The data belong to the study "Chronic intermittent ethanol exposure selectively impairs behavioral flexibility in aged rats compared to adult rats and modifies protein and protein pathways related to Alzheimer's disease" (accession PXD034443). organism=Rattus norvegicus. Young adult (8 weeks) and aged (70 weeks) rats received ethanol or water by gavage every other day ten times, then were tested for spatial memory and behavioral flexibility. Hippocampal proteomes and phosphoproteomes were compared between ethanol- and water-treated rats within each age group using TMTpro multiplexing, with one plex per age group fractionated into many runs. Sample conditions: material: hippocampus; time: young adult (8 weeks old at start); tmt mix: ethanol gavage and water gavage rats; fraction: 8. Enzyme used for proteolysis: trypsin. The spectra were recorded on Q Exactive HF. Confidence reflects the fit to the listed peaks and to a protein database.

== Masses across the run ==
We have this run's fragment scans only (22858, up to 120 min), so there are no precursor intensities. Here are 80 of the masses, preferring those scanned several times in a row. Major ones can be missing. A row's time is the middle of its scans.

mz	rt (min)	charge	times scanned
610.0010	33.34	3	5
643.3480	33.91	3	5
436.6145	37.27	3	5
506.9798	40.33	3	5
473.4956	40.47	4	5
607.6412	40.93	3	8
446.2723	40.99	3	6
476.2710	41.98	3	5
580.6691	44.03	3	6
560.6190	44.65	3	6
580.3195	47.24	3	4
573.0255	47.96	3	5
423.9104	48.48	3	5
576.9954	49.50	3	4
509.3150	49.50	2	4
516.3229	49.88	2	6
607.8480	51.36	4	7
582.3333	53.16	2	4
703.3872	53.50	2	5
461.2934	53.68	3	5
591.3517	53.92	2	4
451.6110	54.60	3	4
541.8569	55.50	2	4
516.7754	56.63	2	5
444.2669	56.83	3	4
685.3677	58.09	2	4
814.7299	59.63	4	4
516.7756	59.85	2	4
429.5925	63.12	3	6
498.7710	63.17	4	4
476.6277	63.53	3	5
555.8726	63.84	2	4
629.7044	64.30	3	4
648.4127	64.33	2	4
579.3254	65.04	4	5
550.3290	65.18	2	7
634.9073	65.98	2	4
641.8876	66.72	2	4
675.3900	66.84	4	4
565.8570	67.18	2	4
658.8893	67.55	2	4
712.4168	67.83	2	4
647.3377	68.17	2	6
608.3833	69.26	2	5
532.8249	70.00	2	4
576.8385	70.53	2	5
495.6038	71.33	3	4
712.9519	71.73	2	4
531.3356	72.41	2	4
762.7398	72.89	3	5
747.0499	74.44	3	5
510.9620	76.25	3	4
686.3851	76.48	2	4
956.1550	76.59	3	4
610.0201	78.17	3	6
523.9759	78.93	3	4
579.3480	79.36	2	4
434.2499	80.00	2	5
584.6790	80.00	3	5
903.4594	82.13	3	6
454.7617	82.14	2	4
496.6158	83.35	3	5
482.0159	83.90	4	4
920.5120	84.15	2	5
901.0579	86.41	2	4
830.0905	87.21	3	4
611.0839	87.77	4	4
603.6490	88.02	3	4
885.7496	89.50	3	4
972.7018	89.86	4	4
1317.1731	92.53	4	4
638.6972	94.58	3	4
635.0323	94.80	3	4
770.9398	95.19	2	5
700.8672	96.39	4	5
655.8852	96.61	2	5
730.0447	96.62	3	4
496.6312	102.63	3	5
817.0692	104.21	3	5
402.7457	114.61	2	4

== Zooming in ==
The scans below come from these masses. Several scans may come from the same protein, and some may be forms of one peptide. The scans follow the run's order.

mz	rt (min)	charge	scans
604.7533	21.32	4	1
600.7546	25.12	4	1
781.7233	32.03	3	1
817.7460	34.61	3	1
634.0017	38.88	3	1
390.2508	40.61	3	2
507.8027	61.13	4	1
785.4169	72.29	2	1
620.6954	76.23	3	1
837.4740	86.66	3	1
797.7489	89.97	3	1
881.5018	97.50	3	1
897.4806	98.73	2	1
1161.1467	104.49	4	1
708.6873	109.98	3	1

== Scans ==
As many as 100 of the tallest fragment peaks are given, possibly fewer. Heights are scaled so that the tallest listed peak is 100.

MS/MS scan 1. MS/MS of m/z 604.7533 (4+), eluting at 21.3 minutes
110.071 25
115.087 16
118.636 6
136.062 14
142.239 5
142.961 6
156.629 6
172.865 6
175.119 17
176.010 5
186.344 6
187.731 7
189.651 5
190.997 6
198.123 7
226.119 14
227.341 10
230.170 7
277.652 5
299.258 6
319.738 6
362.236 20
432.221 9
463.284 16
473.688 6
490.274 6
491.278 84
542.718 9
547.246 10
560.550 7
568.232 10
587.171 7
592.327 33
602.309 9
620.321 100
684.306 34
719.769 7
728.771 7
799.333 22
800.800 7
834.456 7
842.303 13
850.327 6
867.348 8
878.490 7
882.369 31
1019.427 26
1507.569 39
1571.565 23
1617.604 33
Peak identities: 175.119 = y1 | 432.221 = y3 | 547.246 = y4 | 684.306 = y5 | 799.333 = y6 | 473.688 = y7++ | 728.771 = y11++ | 1571.565 = y12 | 362.236 = b1 | 491.278 = b2 | 620.321 = b3 | 882.369 = y7-CH4SO | 1019.427 = y8-CH4SO | 719.769 = y11-H2O++ | 1507.569 = y12-CH4SO | 602.309 = b3-H2O | 463.284 = a2 | 592.327 = a3 | 198.123 = internal PQ-CO | 226.119 = internal PQ | 110.071 = Imm-H
Likeliest peptide: [TMTpro]-GEEPQDEEDHM[Oxidation]DHDQER
Certainty: firm
Could also be: none in contention

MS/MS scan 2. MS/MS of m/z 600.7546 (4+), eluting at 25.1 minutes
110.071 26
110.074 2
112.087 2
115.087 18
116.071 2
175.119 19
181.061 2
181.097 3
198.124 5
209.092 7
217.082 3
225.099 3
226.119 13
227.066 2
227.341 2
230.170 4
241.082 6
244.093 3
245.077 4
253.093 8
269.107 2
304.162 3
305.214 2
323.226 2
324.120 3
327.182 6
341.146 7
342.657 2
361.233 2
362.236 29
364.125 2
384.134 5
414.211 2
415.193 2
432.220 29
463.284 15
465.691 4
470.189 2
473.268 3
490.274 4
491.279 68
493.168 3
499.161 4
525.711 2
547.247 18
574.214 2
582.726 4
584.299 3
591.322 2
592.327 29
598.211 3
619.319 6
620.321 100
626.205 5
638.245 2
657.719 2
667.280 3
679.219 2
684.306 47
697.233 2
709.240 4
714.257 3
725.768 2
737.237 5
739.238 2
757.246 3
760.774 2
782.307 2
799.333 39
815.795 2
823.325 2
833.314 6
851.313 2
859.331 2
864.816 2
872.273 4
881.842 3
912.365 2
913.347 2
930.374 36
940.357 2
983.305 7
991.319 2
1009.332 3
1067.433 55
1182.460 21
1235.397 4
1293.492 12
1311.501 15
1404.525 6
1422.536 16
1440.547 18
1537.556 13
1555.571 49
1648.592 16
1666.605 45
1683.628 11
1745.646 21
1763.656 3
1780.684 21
Relative to scan 1, the neutral mass is about 15.99 Da lighter. The peaks in common include that scan's b1, b2, b3, y1, y3, y4, y5 and y6. Moved by the same mass, divided by the ion's charge: that scan's y7++ to 465.691, y12 to 1555.571.
Peak identities: 175.119 = y1 | 304.162 = y2 | 432.220 = y3 | 547.247 = y4 | 684.306 = y5 | 342.657 = y5++ | 799.333 = y6 | 930.374 = y7 | 465.691 = y7++ | 1067.433 = y8 | 1182.460 = y9 | 1311.501 = y10 | 1440.547 = y11 | 1555.571 = y12 | 1683.628 = y13 | 1780.684 = y14 | 362.236 = b1 | 491.279 = b2 | 620.321 = b3 | 414.211 = y3-H2O | 415.193 = y3-NH3 | 667.280 = y5-NH3 | 782.307 = y6-NH3 | 912.365 = y7-H2O | 913.347 = y7-NH3 | 525.711 = y8-NH3++ | 582.726 = y9-H2O++ | 1293.492 = y10-H2O | 1422.536 = y11-H2O | 1537.556 = y12-H2O | 1666.605 = y13-NH3 | 833.314 = y13-H2O++ | 1763.656 = y14-NH3 | 881.842 = y14-H2O++ | 473.268 = b2-H2O | 463.284 = a2 | 592.327 = a3 | 198.124 = internal PQ-CO | 217.082 = internal DE-CO | 225.099 = internal DH-CO | 226.119 = internal PQ | 227.066 = internal DE-H2O | 244.093 = internal QD | 245.077 = internal DE | 253.093 = internal DH | 269.107 = internal HM | 341.146 = internal PQD | 384.134 = internal DHM | 470.189 = internal EPQD | 499.161 = internal DHMD | 714.257 = internal PQDEED | 110.071 = Imm-H | 112.087 = Imm-R-NH3 | 305.214 = cleaved tag
Likeliest peptide: [TMTpro]-GEEPQDEEDHMDHDQER
Certainty: firm
Could also be: none in contention

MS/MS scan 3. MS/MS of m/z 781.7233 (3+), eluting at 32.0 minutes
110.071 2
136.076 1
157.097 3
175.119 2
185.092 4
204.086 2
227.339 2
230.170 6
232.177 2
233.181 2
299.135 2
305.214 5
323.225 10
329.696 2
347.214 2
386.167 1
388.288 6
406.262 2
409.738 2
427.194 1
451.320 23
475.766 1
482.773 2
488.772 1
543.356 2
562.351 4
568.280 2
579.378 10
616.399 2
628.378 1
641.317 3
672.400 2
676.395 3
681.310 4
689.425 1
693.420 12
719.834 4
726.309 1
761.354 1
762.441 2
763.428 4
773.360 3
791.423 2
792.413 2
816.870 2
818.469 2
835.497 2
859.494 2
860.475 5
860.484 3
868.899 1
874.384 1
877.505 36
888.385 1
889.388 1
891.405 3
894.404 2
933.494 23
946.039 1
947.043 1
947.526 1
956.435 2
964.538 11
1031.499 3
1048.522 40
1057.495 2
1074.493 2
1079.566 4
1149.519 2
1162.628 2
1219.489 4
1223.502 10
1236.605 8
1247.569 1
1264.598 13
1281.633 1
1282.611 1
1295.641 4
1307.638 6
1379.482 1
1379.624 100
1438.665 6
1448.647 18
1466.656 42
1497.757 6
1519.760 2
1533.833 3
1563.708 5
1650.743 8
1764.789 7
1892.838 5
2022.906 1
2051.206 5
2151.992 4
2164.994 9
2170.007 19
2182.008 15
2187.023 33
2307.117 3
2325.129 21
Peak identities: 451.320 = y1 | 579.378 = y2 | 693.420 = y3 | 347.214 = y3++ | 877.505 = y5 | 964.538 = y6 | 482.773 = y6++ | 1079.566 = y7 | 1295.641 = y9 | 689.425 = b3 | 818.469 = b4 | 409.738 = b4++ | 933.494 = b5 | 1048.522 = b6 | 568.280 = b7++ | 1264.598 = b8 | 1379.624 = b9 | 1466.656 = b10 | 1563.708 = b11 | 1650.743 = b12 | 1764.789 = b13 | 1892.838 = b14 | 562.351 = y2-NH3 | 676.395 = y3-NH3 | 762.441 = y4-H2O | 763.428 = y4-NH3 | 859.494 = y5-H2O | 860.484 = y5-NH3 | 543.356 = b2-NH3 | 672.400 = b3-NH3 | 1031.499 = b6-NH3 | 1247.569 = b8-NH3 | 681.310 = b9-H2O++ | 1448.647 = b10-H2O | 773.360 = b11-H2O++ | 816.870 = b12-H2O++ | 874.384 = b13-NH3++ | 1236.605 = a8 | 1438.665 = a10 | 157.097 = internal SP-CO | 185.092 = internal SP | 299.135 = internal PSN | 386.167 = internal SPSN | 427.194 = internal PSNQ | 305.214 = cleaved tag
Likeliest peptide: [TMTpro]-RVEEDDSEDSPSNQK[TMTpro]
Certainty: firm
Could also be: none in contention

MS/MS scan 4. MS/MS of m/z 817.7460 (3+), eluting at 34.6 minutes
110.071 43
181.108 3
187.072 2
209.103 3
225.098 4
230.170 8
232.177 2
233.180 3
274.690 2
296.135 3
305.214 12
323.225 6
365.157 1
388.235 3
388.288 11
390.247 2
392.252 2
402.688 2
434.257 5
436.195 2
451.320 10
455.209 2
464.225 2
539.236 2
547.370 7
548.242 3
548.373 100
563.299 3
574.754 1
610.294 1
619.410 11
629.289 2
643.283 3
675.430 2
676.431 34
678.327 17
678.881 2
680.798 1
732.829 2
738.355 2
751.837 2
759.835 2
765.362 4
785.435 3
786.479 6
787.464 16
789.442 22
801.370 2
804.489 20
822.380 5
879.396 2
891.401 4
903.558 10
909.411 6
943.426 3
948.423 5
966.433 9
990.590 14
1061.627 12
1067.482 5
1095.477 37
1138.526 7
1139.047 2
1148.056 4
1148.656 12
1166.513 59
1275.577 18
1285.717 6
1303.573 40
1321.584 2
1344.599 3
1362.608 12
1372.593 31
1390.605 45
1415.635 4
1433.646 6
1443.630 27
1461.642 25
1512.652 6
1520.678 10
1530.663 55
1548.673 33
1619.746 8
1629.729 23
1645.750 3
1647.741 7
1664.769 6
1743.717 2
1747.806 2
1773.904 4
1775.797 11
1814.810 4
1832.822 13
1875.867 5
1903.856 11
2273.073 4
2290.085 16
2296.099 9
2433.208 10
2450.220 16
Peak identities: 451.320 = y1 | 548.373 = y2 | 274.690 = y2++ | 619.410 = y3 | 676.431 = y4 | 804.489 = y5 | 903.558 = y6 | 990.590 = y7 | 1061.627 = y8 | 1148.656 = y9 | 1285.717 = y10 | 678.881 = y11++ | 1773.904 = y16 | 434.257 = b1 | 563.299 = b2 | 678.327 = b3 | 765.362 = b4 | 822.380 = b5 | 909.411 = b6 | 966.433 = b7 | 1095.477 = b8 | 1166.513 = b9 | 1303.573 = b10 | 1390.605 = b11 | 1461.642 = b12 | 1548.673 = b13 | 1647.741 = b14 | 1775.797 = b15 | 1832.822 = b16 | 1903.856 = b17 | 787.464 = y5-NH3 | 891.401 = b6-H2O | 948.423 = b7-H2O | 643.283 = b10-H2O++ | 1372.593 = b11-H2O | 1443.630 = b12-H2O | 1530.663 = b13-H2O | 1629.729 = b14-H2O | 879.396 = b15-H2O++ | 1814.810 = b16-H2O | 943.426 = b17-H2O++ | 1067.482 = a8 | 1138.526 = a9 | 1275.577 = a10 | 1362.608 = a11 | 1433.646 = a12 | 1520.678 = a13 | 1619.746 = a14 | 1747.806 = a15 | 1875.867 = a17 | 181.108 = internal AH-CO | 187.072 = internal GE | 209.103 = internal AH | 225.098 = internal HS | 296.135 = internal AHS | 110.071 = Imm-H | 305.214 = cleaved tag
Likeliest peptide: [TMTpro]-EEDSGSGEAHSASVQGAPK[TMTpro]
Certainty: firm
Could also be: none in contention

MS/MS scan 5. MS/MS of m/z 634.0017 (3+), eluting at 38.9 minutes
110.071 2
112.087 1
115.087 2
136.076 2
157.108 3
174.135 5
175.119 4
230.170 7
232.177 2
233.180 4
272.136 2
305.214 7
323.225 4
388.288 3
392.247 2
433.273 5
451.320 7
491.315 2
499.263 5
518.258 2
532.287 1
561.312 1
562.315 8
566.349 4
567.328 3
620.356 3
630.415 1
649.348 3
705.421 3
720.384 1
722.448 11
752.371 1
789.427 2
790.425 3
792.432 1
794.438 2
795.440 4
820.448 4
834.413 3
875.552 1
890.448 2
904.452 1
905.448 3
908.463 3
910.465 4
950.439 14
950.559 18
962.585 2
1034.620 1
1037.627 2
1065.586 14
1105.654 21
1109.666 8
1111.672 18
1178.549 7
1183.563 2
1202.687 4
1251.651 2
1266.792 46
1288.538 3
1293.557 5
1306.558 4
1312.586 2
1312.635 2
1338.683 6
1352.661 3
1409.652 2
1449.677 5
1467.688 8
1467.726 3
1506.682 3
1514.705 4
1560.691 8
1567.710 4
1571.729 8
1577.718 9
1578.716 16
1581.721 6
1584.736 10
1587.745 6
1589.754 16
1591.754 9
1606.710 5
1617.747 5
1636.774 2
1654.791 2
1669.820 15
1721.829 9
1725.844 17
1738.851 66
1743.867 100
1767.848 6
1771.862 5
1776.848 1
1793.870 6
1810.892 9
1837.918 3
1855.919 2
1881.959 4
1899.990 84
Peak identities: 451.320 = y1 | 566.349 = y2 | 722.448 = y3 | 950.559 = y5 | 1065.586 = y6 | 1251.651 = y8 | 1338.683 = y9 | 1467.726 = y10 | 433.273 = b1 | 562.315 = b2 | 649.348 = b3 | 720.384 = b4 | 950.439 = b6 | 1178.549 = b8 | 1449.677 = b10 | 705.421 = y3-NH3 | 820.448 = y4-NH3 | 1899.990 = precursor | 112.087 = Imm-R-NH3 | 305.214 = cleaved tag
Likeliest peptide: [TMTpro]-QESADDLDRDK[TMTpro]
Certainty: good
Could also be: none in contention

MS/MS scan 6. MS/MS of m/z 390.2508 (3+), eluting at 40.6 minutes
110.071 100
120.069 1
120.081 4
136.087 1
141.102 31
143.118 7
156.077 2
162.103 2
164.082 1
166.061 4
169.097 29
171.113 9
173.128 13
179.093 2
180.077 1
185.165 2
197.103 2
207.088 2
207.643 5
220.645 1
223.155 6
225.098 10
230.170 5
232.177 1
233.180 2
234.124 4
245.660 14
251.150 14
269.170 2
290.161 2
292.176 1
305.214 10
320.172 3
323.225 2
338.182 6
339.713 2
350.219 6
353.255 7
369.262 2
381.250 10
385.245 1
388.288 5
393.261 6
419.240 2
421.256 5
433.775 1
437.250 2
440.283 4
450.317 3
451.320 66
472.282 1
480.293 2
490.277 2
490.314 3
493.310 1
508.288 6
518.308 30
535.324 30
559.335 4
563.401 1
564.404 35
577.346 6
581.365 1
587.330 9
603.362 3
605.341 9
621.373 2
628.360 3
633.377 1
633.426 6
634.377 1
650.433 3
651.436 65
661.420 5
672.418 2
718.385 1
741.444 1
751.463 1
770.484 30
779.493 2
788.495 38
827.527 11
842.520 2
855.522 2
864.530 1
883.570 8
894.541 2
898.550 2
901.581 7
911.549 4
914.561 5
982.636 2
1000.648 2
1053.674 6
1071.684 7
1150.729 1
Peak identities: 451.320 = y1 | 564.404 = y2 | 651.436 = y3 | 788.495 = y4 | 171.113 = b2 | 381.250 = b4 | 518.308 = b5 | 605.341 = b6 | 633.426 = y3-H2O | 770.484 = y4-H2O | 587.330 = b6-H2O | 143.118 = a2 | 353.255 = a4 | 490.314 = a5 | 577.346 = a6 | 197.103 = internal HS-CO | 207.088 = internal HS-H2O | 225.098 = internal HS | 320.172 = internal HSI-H2O | 338.182 = internal HSI | 110.071 = Imm-H | 305.214 = cleaved tag
Likeliest peptide: IGLPHSIK[TMTpro]
Certainty: good
Could also be: none in contention

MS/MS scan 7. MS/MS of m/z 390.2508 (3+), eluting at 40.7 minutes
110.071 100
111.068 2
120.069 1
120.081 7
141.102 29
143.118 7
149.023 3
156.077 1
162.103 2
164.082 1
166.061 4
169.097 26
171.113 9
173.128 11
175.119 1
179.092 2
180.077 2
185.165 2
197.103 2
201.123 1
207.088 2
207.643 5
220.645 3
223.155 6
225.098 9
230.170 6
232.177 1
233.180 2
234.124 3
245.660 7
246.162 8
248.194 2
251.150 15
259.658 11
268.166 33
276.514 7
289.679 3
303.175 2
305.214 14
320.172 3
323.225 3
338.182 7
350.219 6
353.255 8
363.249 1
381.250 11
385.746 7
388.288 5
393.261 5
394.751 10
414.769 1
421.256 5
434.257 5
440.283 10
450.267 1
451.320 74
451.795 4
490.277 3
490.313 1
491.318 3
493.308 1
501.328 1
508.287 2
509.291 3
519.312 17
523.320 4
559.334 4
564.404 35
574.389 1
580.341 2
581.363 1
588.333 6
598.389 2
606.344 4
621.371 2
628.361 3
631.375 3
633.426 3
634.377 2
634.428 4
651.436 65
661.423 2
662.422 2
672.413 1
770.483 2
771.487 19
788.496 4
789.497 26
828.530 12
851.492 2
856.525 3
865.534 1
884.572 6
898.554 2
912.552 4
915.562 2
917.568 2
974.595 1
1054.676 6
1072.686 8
The same precursor as scan 6 and at about the same time. Recurring here: that scan's b2, b4, y1, y2, y3 and y4.
Peak identities: 451.320 = y1 | 564.404 = y2 | 651.436 = y3 | 788.496 = y4 | 394.751 = y4++ | 171.113 = b2 | 381.250 = b4 | 259.658 = b5++ | 303.175 = b6++ | 633.426 = y3-H2O | 770.483 = y4-H2O | 385.746 = y4-H2O++ | 143.118 = a2 | 353.255 = a4 | 173.128 = internal SI-CO | 197.103 = internal HS-CO | 201.123 = internal SI | 207.088 = internal HS-H2O | 225.098 = internal HS | 268.166 = internal GLP | 320.172 = internal HSI-H2O | 338.182 = internal HSI | 110.071 = Imm-H | 305.214 = cleaved tag
Likeliest peptide: IGLPHSIK[TMTpro]
Certainty: good
Could also be: none in contention

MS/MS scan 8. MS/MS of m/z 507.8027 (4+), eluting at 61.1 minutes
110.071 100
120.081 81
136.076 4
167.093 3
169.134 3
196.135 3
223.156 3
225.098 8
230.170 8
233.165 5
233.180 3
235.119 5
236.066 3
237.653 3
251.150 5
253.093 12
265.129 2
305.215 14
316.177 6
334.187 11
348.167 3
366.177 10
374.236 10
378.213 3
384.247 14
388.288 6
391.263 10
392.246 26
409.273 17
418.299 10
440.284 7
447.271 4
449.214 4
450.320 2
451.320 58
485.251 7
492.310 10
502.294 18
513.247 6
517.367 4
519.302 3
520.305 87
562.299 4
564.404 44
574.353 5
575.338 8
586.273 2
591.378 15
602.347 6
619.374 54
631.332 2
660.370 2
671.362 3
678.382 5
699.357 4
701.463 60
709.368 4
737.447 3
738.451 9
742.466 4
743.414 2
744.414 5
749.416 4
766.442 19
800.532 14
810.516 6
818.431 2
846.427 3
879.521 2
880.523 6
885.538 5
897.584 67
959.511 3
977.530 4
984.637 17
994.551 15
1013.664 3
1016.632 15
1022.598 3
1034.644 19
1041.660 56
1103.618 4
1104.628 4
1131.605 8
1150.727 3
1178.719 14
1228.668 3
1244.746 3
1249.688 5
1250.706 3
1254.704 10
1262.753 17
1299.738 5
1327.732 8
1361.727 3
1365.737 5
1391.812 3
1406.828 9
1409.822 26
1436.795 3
Peak identities: 451.320 = y1 | 564.404 = y2 | 701.463 = y3 | 800.532 = y4 | 897.584 = y5 | 1034.644 = y6 | 575.338 = y7++ | 1262.753 = y8 | 1409.822 = y9 | 392.246 = b1 | 520.305 = b2 | 619.374 = b3 | 766.442 = b4 | 879.521 = b5 | 994.551 = b6 | 1131.605 = b7 | 1228.668 = b8 | 1327.732 = b9 | 1244.746 = y8-H2O | 1391.812 = y9-H2O | 502.294 = b2-H2O | 602.347 = b3-NH3 | 749.416 = b4-NH3 | 977.530 = b6-NH3 | 492.310 = a2 | 591.378 = a3 | 738.451 = a4 | 1103.618 = a7 | 1299.738 = a9 | 223.156 = internal HL-CO | 225.098 = internal DH-CO | 235.119 = internal HP | 251.150 = internal HL | 253.093 = internal DH | 334.187 = internal HPV | 366.177 = internal IDH | 447.271 = internal PVHL | 449.214 = internal DHPV | 513.247 = internal FIDH | 110.071 = Imm-H | 120.081 = Imm-F | 305.215 = cleaved tag | 1104.628 = a7 M+1
Likeliest peptide: [TMTpro]-SQVFIDHPVHLK[TMTpro]
Certainty: firm
Could also be: none in contention

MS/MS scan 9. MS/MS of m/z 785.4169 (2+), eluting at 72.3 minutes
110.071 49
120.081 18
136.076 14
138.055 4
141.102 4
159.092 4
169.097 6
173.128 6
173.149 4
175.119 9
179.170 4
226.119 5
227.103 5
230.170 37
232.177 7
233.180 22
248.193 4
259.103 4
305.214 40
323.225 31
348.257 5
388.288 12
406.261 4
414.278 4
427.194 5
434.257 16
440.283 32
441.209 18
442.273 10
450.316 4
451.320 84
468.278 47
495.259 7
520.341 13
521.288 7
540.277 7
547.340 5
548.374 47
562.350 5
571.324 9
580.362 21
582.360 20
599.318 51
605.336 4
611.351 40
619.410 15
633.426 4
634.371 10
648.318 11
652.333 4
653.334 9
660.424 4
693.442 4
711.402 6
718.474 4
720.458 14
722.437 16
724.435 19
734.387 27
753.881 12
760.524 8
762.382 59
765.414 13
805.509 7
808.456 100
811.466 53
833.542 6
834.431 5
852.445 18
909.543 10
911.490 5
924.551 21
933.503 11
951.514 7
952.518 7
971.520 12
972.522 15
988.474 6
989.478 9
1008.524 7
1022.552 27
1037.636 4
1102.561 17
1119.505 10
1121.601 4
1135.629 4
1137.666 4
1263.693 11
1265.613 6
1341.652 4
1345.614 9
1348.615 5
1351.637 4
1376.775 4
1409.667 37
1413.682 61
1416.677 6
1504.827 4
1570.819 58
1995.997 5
Peak identities: 451.320 = y1 | 582.360 = y2 | 711.402 = y3 | 808.456 = y4 | 971.520 = y5 | 1102.561 = y6 | 468.278 = b1 | 599.318 = b2 | 762.382 = b3 | 988.474 = b5 | 440.283 = a1 | 571.324 = a2 | 734.387 = a3 | 136.076 = Imm-Y | 305.214 = cleaved tag
Likeliest peptide: [TMTpro]-YMYPEMK[TMTpro]
Certainty: firm
Could also be: none in contention

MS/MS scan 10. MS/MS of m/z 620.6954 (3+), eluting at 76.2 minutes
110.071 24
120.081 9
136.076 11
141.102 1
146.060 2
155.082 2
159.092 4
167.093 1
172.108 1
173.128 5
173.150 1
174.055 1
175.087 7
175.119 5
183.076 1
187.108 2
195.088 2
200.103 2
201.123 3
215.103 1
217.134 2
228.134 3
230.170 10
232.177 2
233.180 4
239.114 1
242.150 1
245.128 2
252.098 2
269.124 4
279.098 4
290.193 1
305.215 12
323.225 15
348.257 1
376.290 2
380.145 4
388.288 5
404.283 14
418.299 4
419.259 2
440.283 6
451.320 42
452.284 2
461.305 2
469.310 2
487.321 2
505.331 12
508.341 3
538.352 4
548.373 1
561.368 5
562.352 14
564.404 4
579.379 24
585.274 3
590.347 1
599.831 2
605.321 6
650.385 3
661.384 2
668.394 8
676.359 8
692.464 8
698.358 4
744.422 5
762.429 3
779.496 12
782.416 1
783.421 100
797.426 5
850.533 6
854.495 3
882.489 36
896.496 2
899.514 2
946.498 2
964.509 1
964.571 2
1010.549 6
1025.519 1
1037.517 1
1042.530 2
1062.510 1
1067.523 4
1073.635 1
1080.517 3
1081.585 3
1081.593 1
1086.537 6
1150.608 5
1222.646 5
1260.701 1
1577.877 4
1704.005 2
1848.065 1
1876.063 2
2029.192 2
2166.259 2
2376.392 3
Peak identities: 451.320 = y1 | 579.379 = y2 | 290.193 = y2++ | 692.464 = y3 | 779.496 = y4 | 850.533 = y5 | 404.283 = b1 | 505.331 = b2 | 668.394 = b3 | 783.421 = b4 | 882.489 = b5 | 1010.549 = b6 | 1081.585 = b7 | 561.368 = y2-H2O | 562.352 = y2-NH3 | 487.321 = b2-H2O | 650.385 = b3-H2O | 1150.608 = b8-H2O | 376.290 = a1 | 854.495 = a5 | 172.108 = internal QA-CO | 173.128 = internal SL-CO | 187.108 = internal DV-CO | 200.103 = internal QA | 201.123 = internal SL | 215.103 = internal DV | 228.134 = internal VQ | 242.150 = internal LQ | 279.098 = internal YD | 380.145 = internal TYD | 136.076 = Imm-Y | 305.215 = cleaved tag
Likeliest peptide: [TMTpro]-VTYDVQASLQK[TMTpro]
Certainty: firm
Could also be: none in contention

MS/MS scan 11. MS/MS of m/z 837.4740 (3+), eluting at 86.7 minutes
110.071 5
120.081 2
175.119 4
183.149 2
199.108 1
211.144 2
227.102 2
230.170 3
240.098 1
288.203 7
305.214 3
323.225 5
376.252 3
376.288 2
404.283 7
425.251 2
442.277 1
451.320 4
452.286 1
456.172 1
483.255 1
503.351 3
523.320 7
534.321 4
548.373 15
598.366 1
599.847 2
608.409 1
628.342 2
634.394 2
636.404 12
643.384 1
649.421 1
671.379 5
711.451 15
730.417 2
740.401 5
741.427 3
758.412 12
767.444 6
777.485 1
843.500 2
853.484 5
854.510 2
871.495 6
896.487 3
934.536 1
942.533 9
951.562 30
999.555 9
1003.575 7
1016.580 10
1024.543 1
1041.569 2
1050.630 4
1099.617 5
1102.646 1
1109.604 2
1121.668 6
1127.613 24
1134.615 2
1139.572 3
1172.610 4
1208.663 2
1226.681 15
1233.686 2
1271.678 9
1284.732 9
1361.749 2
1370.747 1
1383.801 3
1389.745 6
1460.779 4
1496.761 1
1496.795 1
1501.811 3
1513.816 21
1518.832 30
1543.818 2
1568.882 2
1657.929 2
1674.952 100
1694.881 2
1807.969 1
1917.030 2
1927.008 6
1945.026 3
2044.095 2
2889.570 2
Peak identities: 175.119 = y1 | 288.203 = y2 | 628.342 = y5 | 741.427 = y6 | 854.510 = y7 | 951.562 = y8 | 1050.630 = y9 | 1121.668 = y10 | 1284.732 = y11 | 1383.801 = y12 | 1568.882 = y14 | 534.321 = b2 | 671.379 = b3 | 758.412 = b4 | 871.495 = b5 | 942.533 = b6 | 999.555 = b7 | 1127.613 = b8 | 1226.681 = b9 | 1389.745 = b10 | 1460.779 = b11 | 483.255 = y4-NH3 | 934.536 = y8-NH3 | 740.401 = b4-H2O | 853.484 = b5-H2O | 1109.604 = b8-H2O | 1208.663 = b9-H2O | 643.384 = a3 | 730.417 = a4 | 843.500 = a5 | 1099.617 = a8 | 1361.749 = a10 | 452.286 = internal PLIQ | 110.071 = Imm-H | 305.214 = cleaved tag
Likeliest peptide: [TMTpro]-TQHSLAGQVYAVPLIQPDLR
Certainty: firm
Could also be: none in contention

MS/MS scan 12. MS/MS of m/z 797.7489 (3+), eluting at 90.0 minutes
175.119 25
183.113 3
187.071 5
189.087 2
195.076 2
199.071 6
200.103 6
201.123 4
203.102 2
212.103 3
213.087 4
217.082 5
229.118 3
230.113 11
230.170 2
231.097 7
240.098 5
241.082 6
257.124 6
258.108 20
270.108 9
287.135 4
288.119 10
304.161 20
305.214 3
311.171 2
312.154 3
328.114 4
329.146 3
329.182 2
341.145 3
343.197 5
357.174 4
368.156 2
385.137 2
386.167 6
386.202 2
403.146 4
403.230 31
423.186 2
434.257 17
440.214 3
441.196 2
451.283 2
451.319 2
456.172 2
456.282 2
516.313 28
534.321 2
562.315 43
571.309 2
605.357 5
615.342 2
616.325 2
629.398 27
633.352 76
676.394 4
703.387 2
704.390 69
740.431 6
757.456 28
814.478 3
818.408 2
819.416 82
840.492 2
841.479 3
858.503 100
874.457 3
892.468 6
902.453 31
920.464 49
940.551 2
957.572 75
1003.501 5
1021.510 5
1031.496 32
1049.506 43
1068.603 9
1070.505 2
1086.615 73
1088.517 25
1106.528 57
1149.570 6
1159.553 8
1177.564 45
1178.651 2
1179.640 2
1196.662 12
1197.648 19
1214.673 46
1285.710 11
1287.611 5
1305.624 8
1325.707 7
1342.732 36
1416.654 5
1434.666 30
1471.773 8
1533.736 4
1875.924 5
Peak identities: 175.119 = y1 | 304.161 = y2 | 403.230 = y3 | 516.313 = y4 | 629.398 = y5 | 757.456 = y6 | 858.503 = y7 | 957.572 = y8 | 1086.615 = y9 | 1214.673 = y10 | 1285.710 = y11 | 1342.732 = y12 | 1471.773 = y13 | 434.257 = b1 | 562.315 = b2 | 633.352 = b3 | 704.390 = b4 | 819.416 = b5 | 920.464 = b6 | 1049.506 = b7 | 1106.528 = b8 | 1177.564 = b9 | 1305.624 = b10 | 1434.666 = b11 | 1533.736 = b12 | 1875.924 = b15 | 287.135 = y2-NH3 | 386.202 = y3-NH3 | 740.431 = y6-NH3 | 840.492 = y7-H2O | 841.479 = y7-NH3 | 940.551 = y8-NH3 | 1068.603 = y9-H2O | 1196.662 = y10-H2O | 1197.648 = y10-NH3 | 1325.707 = y12-NH3 | 615.342 = b3-H2O | 616.325 = b3-NH3 | 902.453 = b6-H2O | 1031.496 = b7-H2O | 1088.517 = b8-H2O | 1159.553 = b9-H2O | 1287.611 = b10-H2O | 1416.654 = b11-H2O | 534.321 = a2 | 605.357 = a3 | 676.394 = a4 | 892.468 = a6 | 1021.510 = a7 | 1149.570 = a9 | 183.113 = internal VT-H2O | 187.071 = internal AD | 189.087 = internal DT-CO | 199.071 = internal DT-H2O | 200.103 = internal QA | 201.123 = internal VT | 203.102 = internal TE-CO | 212.103 = internal TQ-H2O | 213.087 = internal TE-H2O | 217.082 = internal DT | 229.118 = internal EV | 230.113 = internal TQ | 231.097 = internal TE | 240.098 = internal QE-H2O | 257.124 = internal GAQ | 258.108 = internal QE | 270.108 = internal ADT-H2O | 288.119 = internal ADT | 311.171 = internal VTQ-H2O | 329.146 = internal AQE | 329.182 = internal VTQ | 343.197 = internal TQL | 357.174 = internal QEV | 386.167 = internal QAAD | 403.146 = internal DTEG | 456.282 = internal TQLL | 305.214 = cleaved tag
Likeliest peptide: [TMTpro]-EQAADTEGAQEVTQLLVER
Certainty: firm
Could also be: none in contention

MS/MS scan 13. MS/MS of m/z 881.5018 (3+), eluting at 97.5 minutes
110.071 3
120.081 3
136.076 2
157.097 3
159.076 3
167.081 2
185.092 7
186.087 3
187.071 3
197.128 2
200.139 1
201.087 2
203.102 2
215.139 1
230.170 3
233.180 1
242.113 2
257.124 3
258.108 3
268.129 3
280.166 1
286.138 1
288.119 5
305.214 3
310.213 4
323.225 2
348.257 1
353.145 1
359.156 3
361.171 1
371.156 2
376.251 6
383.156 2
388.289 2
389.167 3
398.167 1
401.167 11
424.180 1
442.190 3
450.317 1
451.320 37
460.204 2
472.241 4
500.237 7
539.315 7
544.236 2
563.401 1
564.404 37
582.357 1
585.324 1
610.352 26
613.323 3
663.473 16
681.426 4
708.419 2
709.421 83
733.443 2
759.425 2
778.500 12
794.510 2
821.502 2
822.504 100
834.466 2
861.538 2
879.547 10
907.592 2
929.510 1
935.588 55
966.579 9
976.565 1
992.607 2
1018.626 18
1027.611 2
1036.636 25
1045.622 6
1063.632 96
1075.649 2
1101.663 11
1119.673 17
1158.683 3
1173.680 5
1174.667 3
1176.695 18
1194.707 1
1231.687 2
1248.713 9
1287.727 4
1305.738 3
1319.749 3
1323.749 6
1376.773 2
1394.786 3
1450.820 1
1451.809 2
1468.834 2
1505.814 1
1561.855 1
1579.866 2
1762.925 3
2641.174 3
Peak identities: 451.320 = y1 | 564.404 = y2 | 663.473 = y3 | 778.500 = y4 | 879.547 = y5 | 966.579 = y6 | 1063.632 = y7 | 1248.713 = y9 | 1319.749 = y10 | 1505.814 = y12 | 376.251 = b1 | 539.315 = b2 | 610.352 = b3 | 709.421 = b4 | 822.504 = b5 | 935.588 = b6 | 1036.636 = b7 | 1194.707 = b9 | 1323.749 = b10 | 1394.786 = b11 | 1451.809 = b12 | 1579.866 = b13 | 861.538 = y5-H2O | 1045.622 = y7-H2O | 1173.680 = y8-H2O | 1174.667 = y8-NH3 | 1231.687 = y9-NH3 | 1018.626 = b7-H2O | 1119.673 = b8-H2O | 1176.695 = b9-H2O | 1305.738 = b10-H2O | 1376.773 = b11-H2O | 1561.855 = b13-H2O | 348.257 = a1 | 582.357 = a3 | 681.426 = a4 | 794.510 = a5 | 907.592 = a6 | 157.097 = internal PS-CO | 159.076 = internal TG | 167.081 = internal PS-H2O | 185.092 = internal PS | 186.087 = internal GQ | 187.071 = internal GE | 197.128 = internal LT-H2O | 201.087 = internal EA | 203.102 = internal TT | 215.139 = internal LT | 257.124 = internal AGQ | 258.108 = internal GEA | 268.129 = internal PST-H2O | 286.138 = internal PST | 288.119 = internal TGE | 359.156 = internal TGEA | 389.167 = internal TTGE | 401.167 = internal PSTD | 500.237 = internal PSTDV | 613.323 = internal PSTDVL | 136.076 = Imm-Y | 305.214 = cleaved tag
Likeliest peptide: [TMTpro]-AYAVLLTTGEAGQPSTDVLK[TMTpro]
Certainty: firm
Could also be: none in contention

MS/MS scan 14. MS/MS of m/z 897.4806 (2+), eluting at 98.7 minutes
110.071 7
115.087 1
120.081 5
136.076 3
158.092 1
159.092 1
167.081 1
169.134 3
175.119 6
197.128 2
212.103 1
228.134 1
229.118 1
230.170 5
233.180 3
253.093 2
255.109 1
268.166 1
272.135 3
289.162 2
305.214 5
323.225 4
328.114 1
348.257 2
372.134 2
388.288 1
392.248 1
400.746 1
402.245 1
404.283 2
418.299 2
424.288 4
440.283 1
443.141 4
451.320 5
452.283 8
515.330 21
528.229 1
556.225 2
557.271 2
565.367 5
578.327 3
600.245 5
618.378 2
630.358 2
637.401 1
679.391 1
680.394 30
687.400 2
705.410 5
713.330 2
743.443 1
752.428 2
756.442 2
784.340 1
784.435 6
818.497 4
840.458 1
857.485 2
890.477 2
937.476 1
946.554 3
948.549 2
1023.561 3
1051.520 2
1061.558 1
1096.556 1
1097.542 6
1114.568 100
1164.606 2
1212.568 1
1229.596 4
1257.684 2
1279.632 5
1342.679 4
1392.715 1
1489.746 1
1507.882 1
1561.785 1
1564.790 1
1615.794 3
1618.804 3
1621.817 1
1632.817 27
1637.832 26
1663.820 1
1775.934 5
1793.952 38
Peak identities: 175.119 = y1 | 289.162 = y2 | 402.245 = y3 | 515.330 = y4 | 630.358 = y5 | 743.443 = y6 | 857.485 = y7 | 1114.568 = y9 | 1229.596 = y10 | 1342.679 = y11 | 452.283 = b1 | 565.367 = b2 | 680.394 = b3 | 937.476 = b5 | 1051.520 = b6 | 1164.606 = b7 | 1279.632 = b8 | 1392.715 = b9 | 158.092 = y1-NH3 | 272.135 = y2-NH3 | 840.458 = y7-NH3 | 1096.556 = y9-H2O | 1097.542 = y9-NH3 | 1212.568 = y10-NH3 | 424.288 = a1 | 1793.952 = precursor | 228.134 = internal NL | 229.118 = internal LD | 372.134 = internal PC[Carbamidomethyl]N | 600.245 = internal PC[Carbamidomethyl]NLD | 713.330 = internal PC[Carbamidomethyl]NLDL | 120.081 = Imm-F | 305.214 = cleaved tag
Likeliest peptide: [TMTpro]-FLDPC[Carbamidomethyl]NLDLINR
Certainty: firm
Could also be: none in contention

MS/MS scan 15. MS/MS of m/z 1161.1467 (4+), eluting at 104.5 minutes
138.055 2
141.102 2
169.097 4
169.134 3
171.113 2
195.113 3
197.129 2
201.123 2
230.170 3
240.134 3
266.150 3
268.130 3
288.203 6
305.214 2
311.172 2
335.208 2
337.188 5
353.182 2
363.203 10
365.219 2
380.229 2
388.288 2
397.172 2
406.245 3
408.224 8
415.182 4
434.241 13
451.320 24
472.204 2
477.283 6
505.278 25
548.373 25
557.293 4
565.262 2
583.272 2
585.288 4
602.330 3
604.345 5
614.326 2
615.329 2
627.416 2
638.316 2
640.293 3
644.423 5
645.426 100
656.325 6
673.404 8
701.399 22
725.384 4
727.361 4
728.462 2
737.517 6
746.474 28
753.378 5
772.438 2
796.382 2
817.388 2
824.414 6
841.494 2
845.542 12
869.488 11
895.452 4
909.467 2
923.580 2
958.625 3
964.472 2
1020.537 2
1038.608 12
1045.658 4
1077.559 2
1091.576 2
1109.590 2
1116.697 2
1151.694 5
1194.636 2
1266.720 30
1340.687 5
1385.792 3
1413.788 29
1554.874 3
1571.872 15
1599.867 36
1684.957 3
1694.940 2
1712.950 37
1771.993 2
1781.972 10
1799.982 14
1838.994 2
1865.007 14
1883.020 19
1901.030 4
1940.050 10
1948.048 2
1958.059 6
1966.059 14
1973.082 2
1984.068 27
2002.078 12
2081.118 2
Peak identities: 451.320 = y1 | 548.373 = y2 | 645.426 = y3 | 746.474 = y4 | 845.542 = y5 | 958.625 = y6 | 1045.658 = y7 | 1116.697 = y8 | 737.517 = b1 | 923.580 = b3 | 1038.608 = b4 | 1151.694 = b5 | 1266.720 = b6 | 1413.788 = b7 | 1599.867 = b8 | 1712.950 = b9 | 1799.982 = b10 | 1901.030 = b11 | 2002.078 = b12 | 627.416 = y3-H2O | 728.462 = y4-H2O | 1694.940 = b9-H2O | 1781.972 = b10-H2O | 1883.020 = b11-H2O | 1984.068 = b12-H2O | 2081.118 = b13-H2O | 1940.050 = b33-NH3++ | 1385.792 = a7 | 1571.872 = a8 | 1684.957 = a9 | 1771.993 = a10 | 141.102 = internal PA-CO | 169.097 = internal PA | 169.134 = internal PV-CO | 171.113 = internal GL | 195.113 = internal PP | 197.129 = internal PV | 201.123 = internal LS | 240.134 = internal PAA | 266.150 = internal PPA | 311.172 = internal PAAA | 337.188 = internal PPAA | 353.182 = internal PAPS | 363.203 = internal PPPA | 365.219 = internal APVP | 408.224 = internal PPAAA | 415.182 = internal GEDL | 434.241 = internal PPPAA | 472.204 = internal PSTEG | 505.278 = internal PPPAAA | 583.272 = internal PAPSTE | 585.288 = internal PSTEGL | 305.214 = cleaved tag
Likeliest peptide: [TMTpro]-K[TMTpro]GEDLDFWLSTTPPPAAAPVPAPSTEGLAASIVTPPK[TMTpro]
Certainty: firm
Could also be: none in contention

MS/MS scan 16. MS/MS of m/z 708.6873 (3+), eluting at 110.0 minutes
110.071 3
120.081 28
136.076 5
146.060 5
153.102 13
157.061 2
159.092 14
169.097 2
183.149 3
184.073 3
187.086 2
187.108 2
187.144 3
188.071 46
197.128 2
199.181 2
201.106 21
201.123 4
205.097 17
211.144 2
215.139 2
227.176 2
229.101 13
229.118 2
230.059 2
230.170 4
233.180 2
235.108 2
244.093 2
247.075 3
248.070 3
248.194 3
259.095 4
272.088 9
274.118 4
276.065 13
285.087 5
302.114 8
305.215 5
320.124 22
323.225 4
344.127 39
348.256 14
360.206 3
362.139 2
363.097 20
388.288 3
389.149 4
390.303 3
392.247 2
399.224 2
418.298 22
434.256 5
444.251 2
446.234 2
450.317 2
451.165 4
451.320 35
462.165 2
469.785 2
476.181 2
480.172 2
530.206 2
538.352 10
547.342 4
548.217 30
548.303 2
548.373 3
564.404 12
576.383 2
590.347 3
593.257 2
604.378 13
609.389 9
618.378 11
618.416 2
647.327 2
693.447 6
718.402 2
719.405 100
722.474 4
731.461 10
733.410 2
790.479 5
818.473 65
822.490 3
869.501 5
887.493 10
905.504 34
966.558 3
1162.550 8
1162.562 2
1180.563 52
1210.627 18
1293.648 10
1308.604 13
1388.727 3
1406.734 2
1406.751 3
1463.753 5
Peak identities: 205.097 = y1 | 320.124 = y2 | 451.165 = y3 | 548.217 = y4 | 418.298 = b1 | 604.378 = b2 | 719.405 = b3 | 818.473 = b4 | 905.504 = b5 | 1180.563 = b7 | 1293.648 = b8 | 1406.734 = b9 | 1463.753 = b10 | 187.086 = y1-H2O | 302.114 = y2-H2O | 530.206 = y4-H2O | 887.493 = b5-H2O | 1162.550 = b7-H2O | 1388.727 = b9-H2O | 390.303 = a1 | 576.383 = a2 | 790.479 = a4 | 169.097 = internal VS-H2O | 183.149 = internal LP-CO | 187.108 = internal VS | 199.181 = internal LL-CO | 201.106 = internal PM-CO | 201.123 = internal DL-CO | 211.144 = internal LP | 227.176 = internal LL | 229.101 = internal PM | 229.118 = internal DL | 230.059 = internal SC[Carbamidomethyl]-H2O | 247.075 = internal MD | 248.070 = internal SC[Carbamidomethyl] | 276.065 = internal C[Carbamidomethyl]D | 344.127 = internal PMD | 363.097 = internal SC[Carbamidomethyl]D | 389.149 = internal C[Carbamidomethyl]DL | 399.224 = internal DLLG | 462.165 = internal DVSC[Carbamidomethyl] | 476.181 = internal SC[Carbamidomethyl]DL | 159.092 = Imm-W | 305.215 = cleaved tag
Likeliest peptide: [TMTpro]-LWDVSC[Carbamidomethyl]DLLGLPMDW
Certainty: firm
Could also be: none in contention

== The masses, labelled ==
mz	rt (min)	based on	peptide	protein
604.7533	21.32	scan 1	[TMTpro]-GEEPQDEEDHM[Oxidation]DHDQER	Ap3d1
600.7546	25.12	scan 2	[TMTpro]-GEEPQDEEDHMDHDQER	Ap3d1
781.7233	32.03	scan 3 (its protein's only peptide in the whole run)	[TMTpro]-RVEEDDSEDSPSNQK[TMTpro]	Gabrg3 (rests on one peptide)
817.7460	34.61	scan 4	[TMTpro]-EEDSGSGEAHSASVQGAPK[TMTpro]	Washc1
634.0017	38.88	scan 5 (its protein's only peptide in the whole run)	[TMTpro]-QESADDLDRDK[TMTpro]	Mast4 (rests on one peptide)
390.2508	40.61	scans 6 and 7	IGLPHSIK[TMTpro]	Rbm39
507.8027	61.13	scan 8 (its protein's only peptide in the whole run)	[TMTpro]-SQVFIDHPVHLK[TMTpro]	Tenm4 (rests on one peptide)
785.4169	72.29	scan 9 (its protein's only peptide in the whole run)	[TMTpro]-YMYPEMK[TMTpro]	Dennd11 (rests on one peptide)
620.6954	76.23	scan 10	[TMTpro]-VTYDVQASLQK[TMTpro]	Ap3d1
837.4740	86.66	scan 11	[TMTpro]-TQHSLAGQVYAVPLIQPDLR	Washc1
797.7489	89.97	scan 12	[TMTpro]-EQAADTEGAQEVTQLLVER	Ap3d1
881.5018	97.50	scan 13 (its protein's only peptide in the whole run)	[TMTpro]-AYAVLLTTGEAGQPSTDVLK[TMTpro]	Ptprj (rests on one peptide)
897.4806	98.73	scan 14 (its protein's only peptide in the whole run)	[TMTpro]-FLDPC[Carbamidomethyl]NLDLINR	Slc44a1 (rests on one peptide)
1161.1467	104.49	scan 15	[TMTpro]-K[TMTpro]GEDLDFWLSTTPPPAAAPVPAPSTEGLAASIVTPPK[TMTpro]	Ap3d1
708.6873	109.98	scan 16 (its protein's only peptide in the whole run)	[TMTpro]-LWDVSC[Carbamidomethyl]DLLGLPMDW	RCG62303, isoform CRA_b (A6HCG8) (rests on one peptide)

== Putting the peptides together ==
- Scans 1, 2, 10, 12 and 15: 4 peptides of AP-3 complex subunit delta-1 (Ap3d1, F7F0K5). These scans cover residues 538-556, 859-895, 903-919 and 984-994 of its 1204 residues.
- Scans 4 and 11: 2 peptides of WASH complex subunit 1 (Washc1, B2RYF7). These scans cover residues 6-25 and 343-361 of its 475 residues.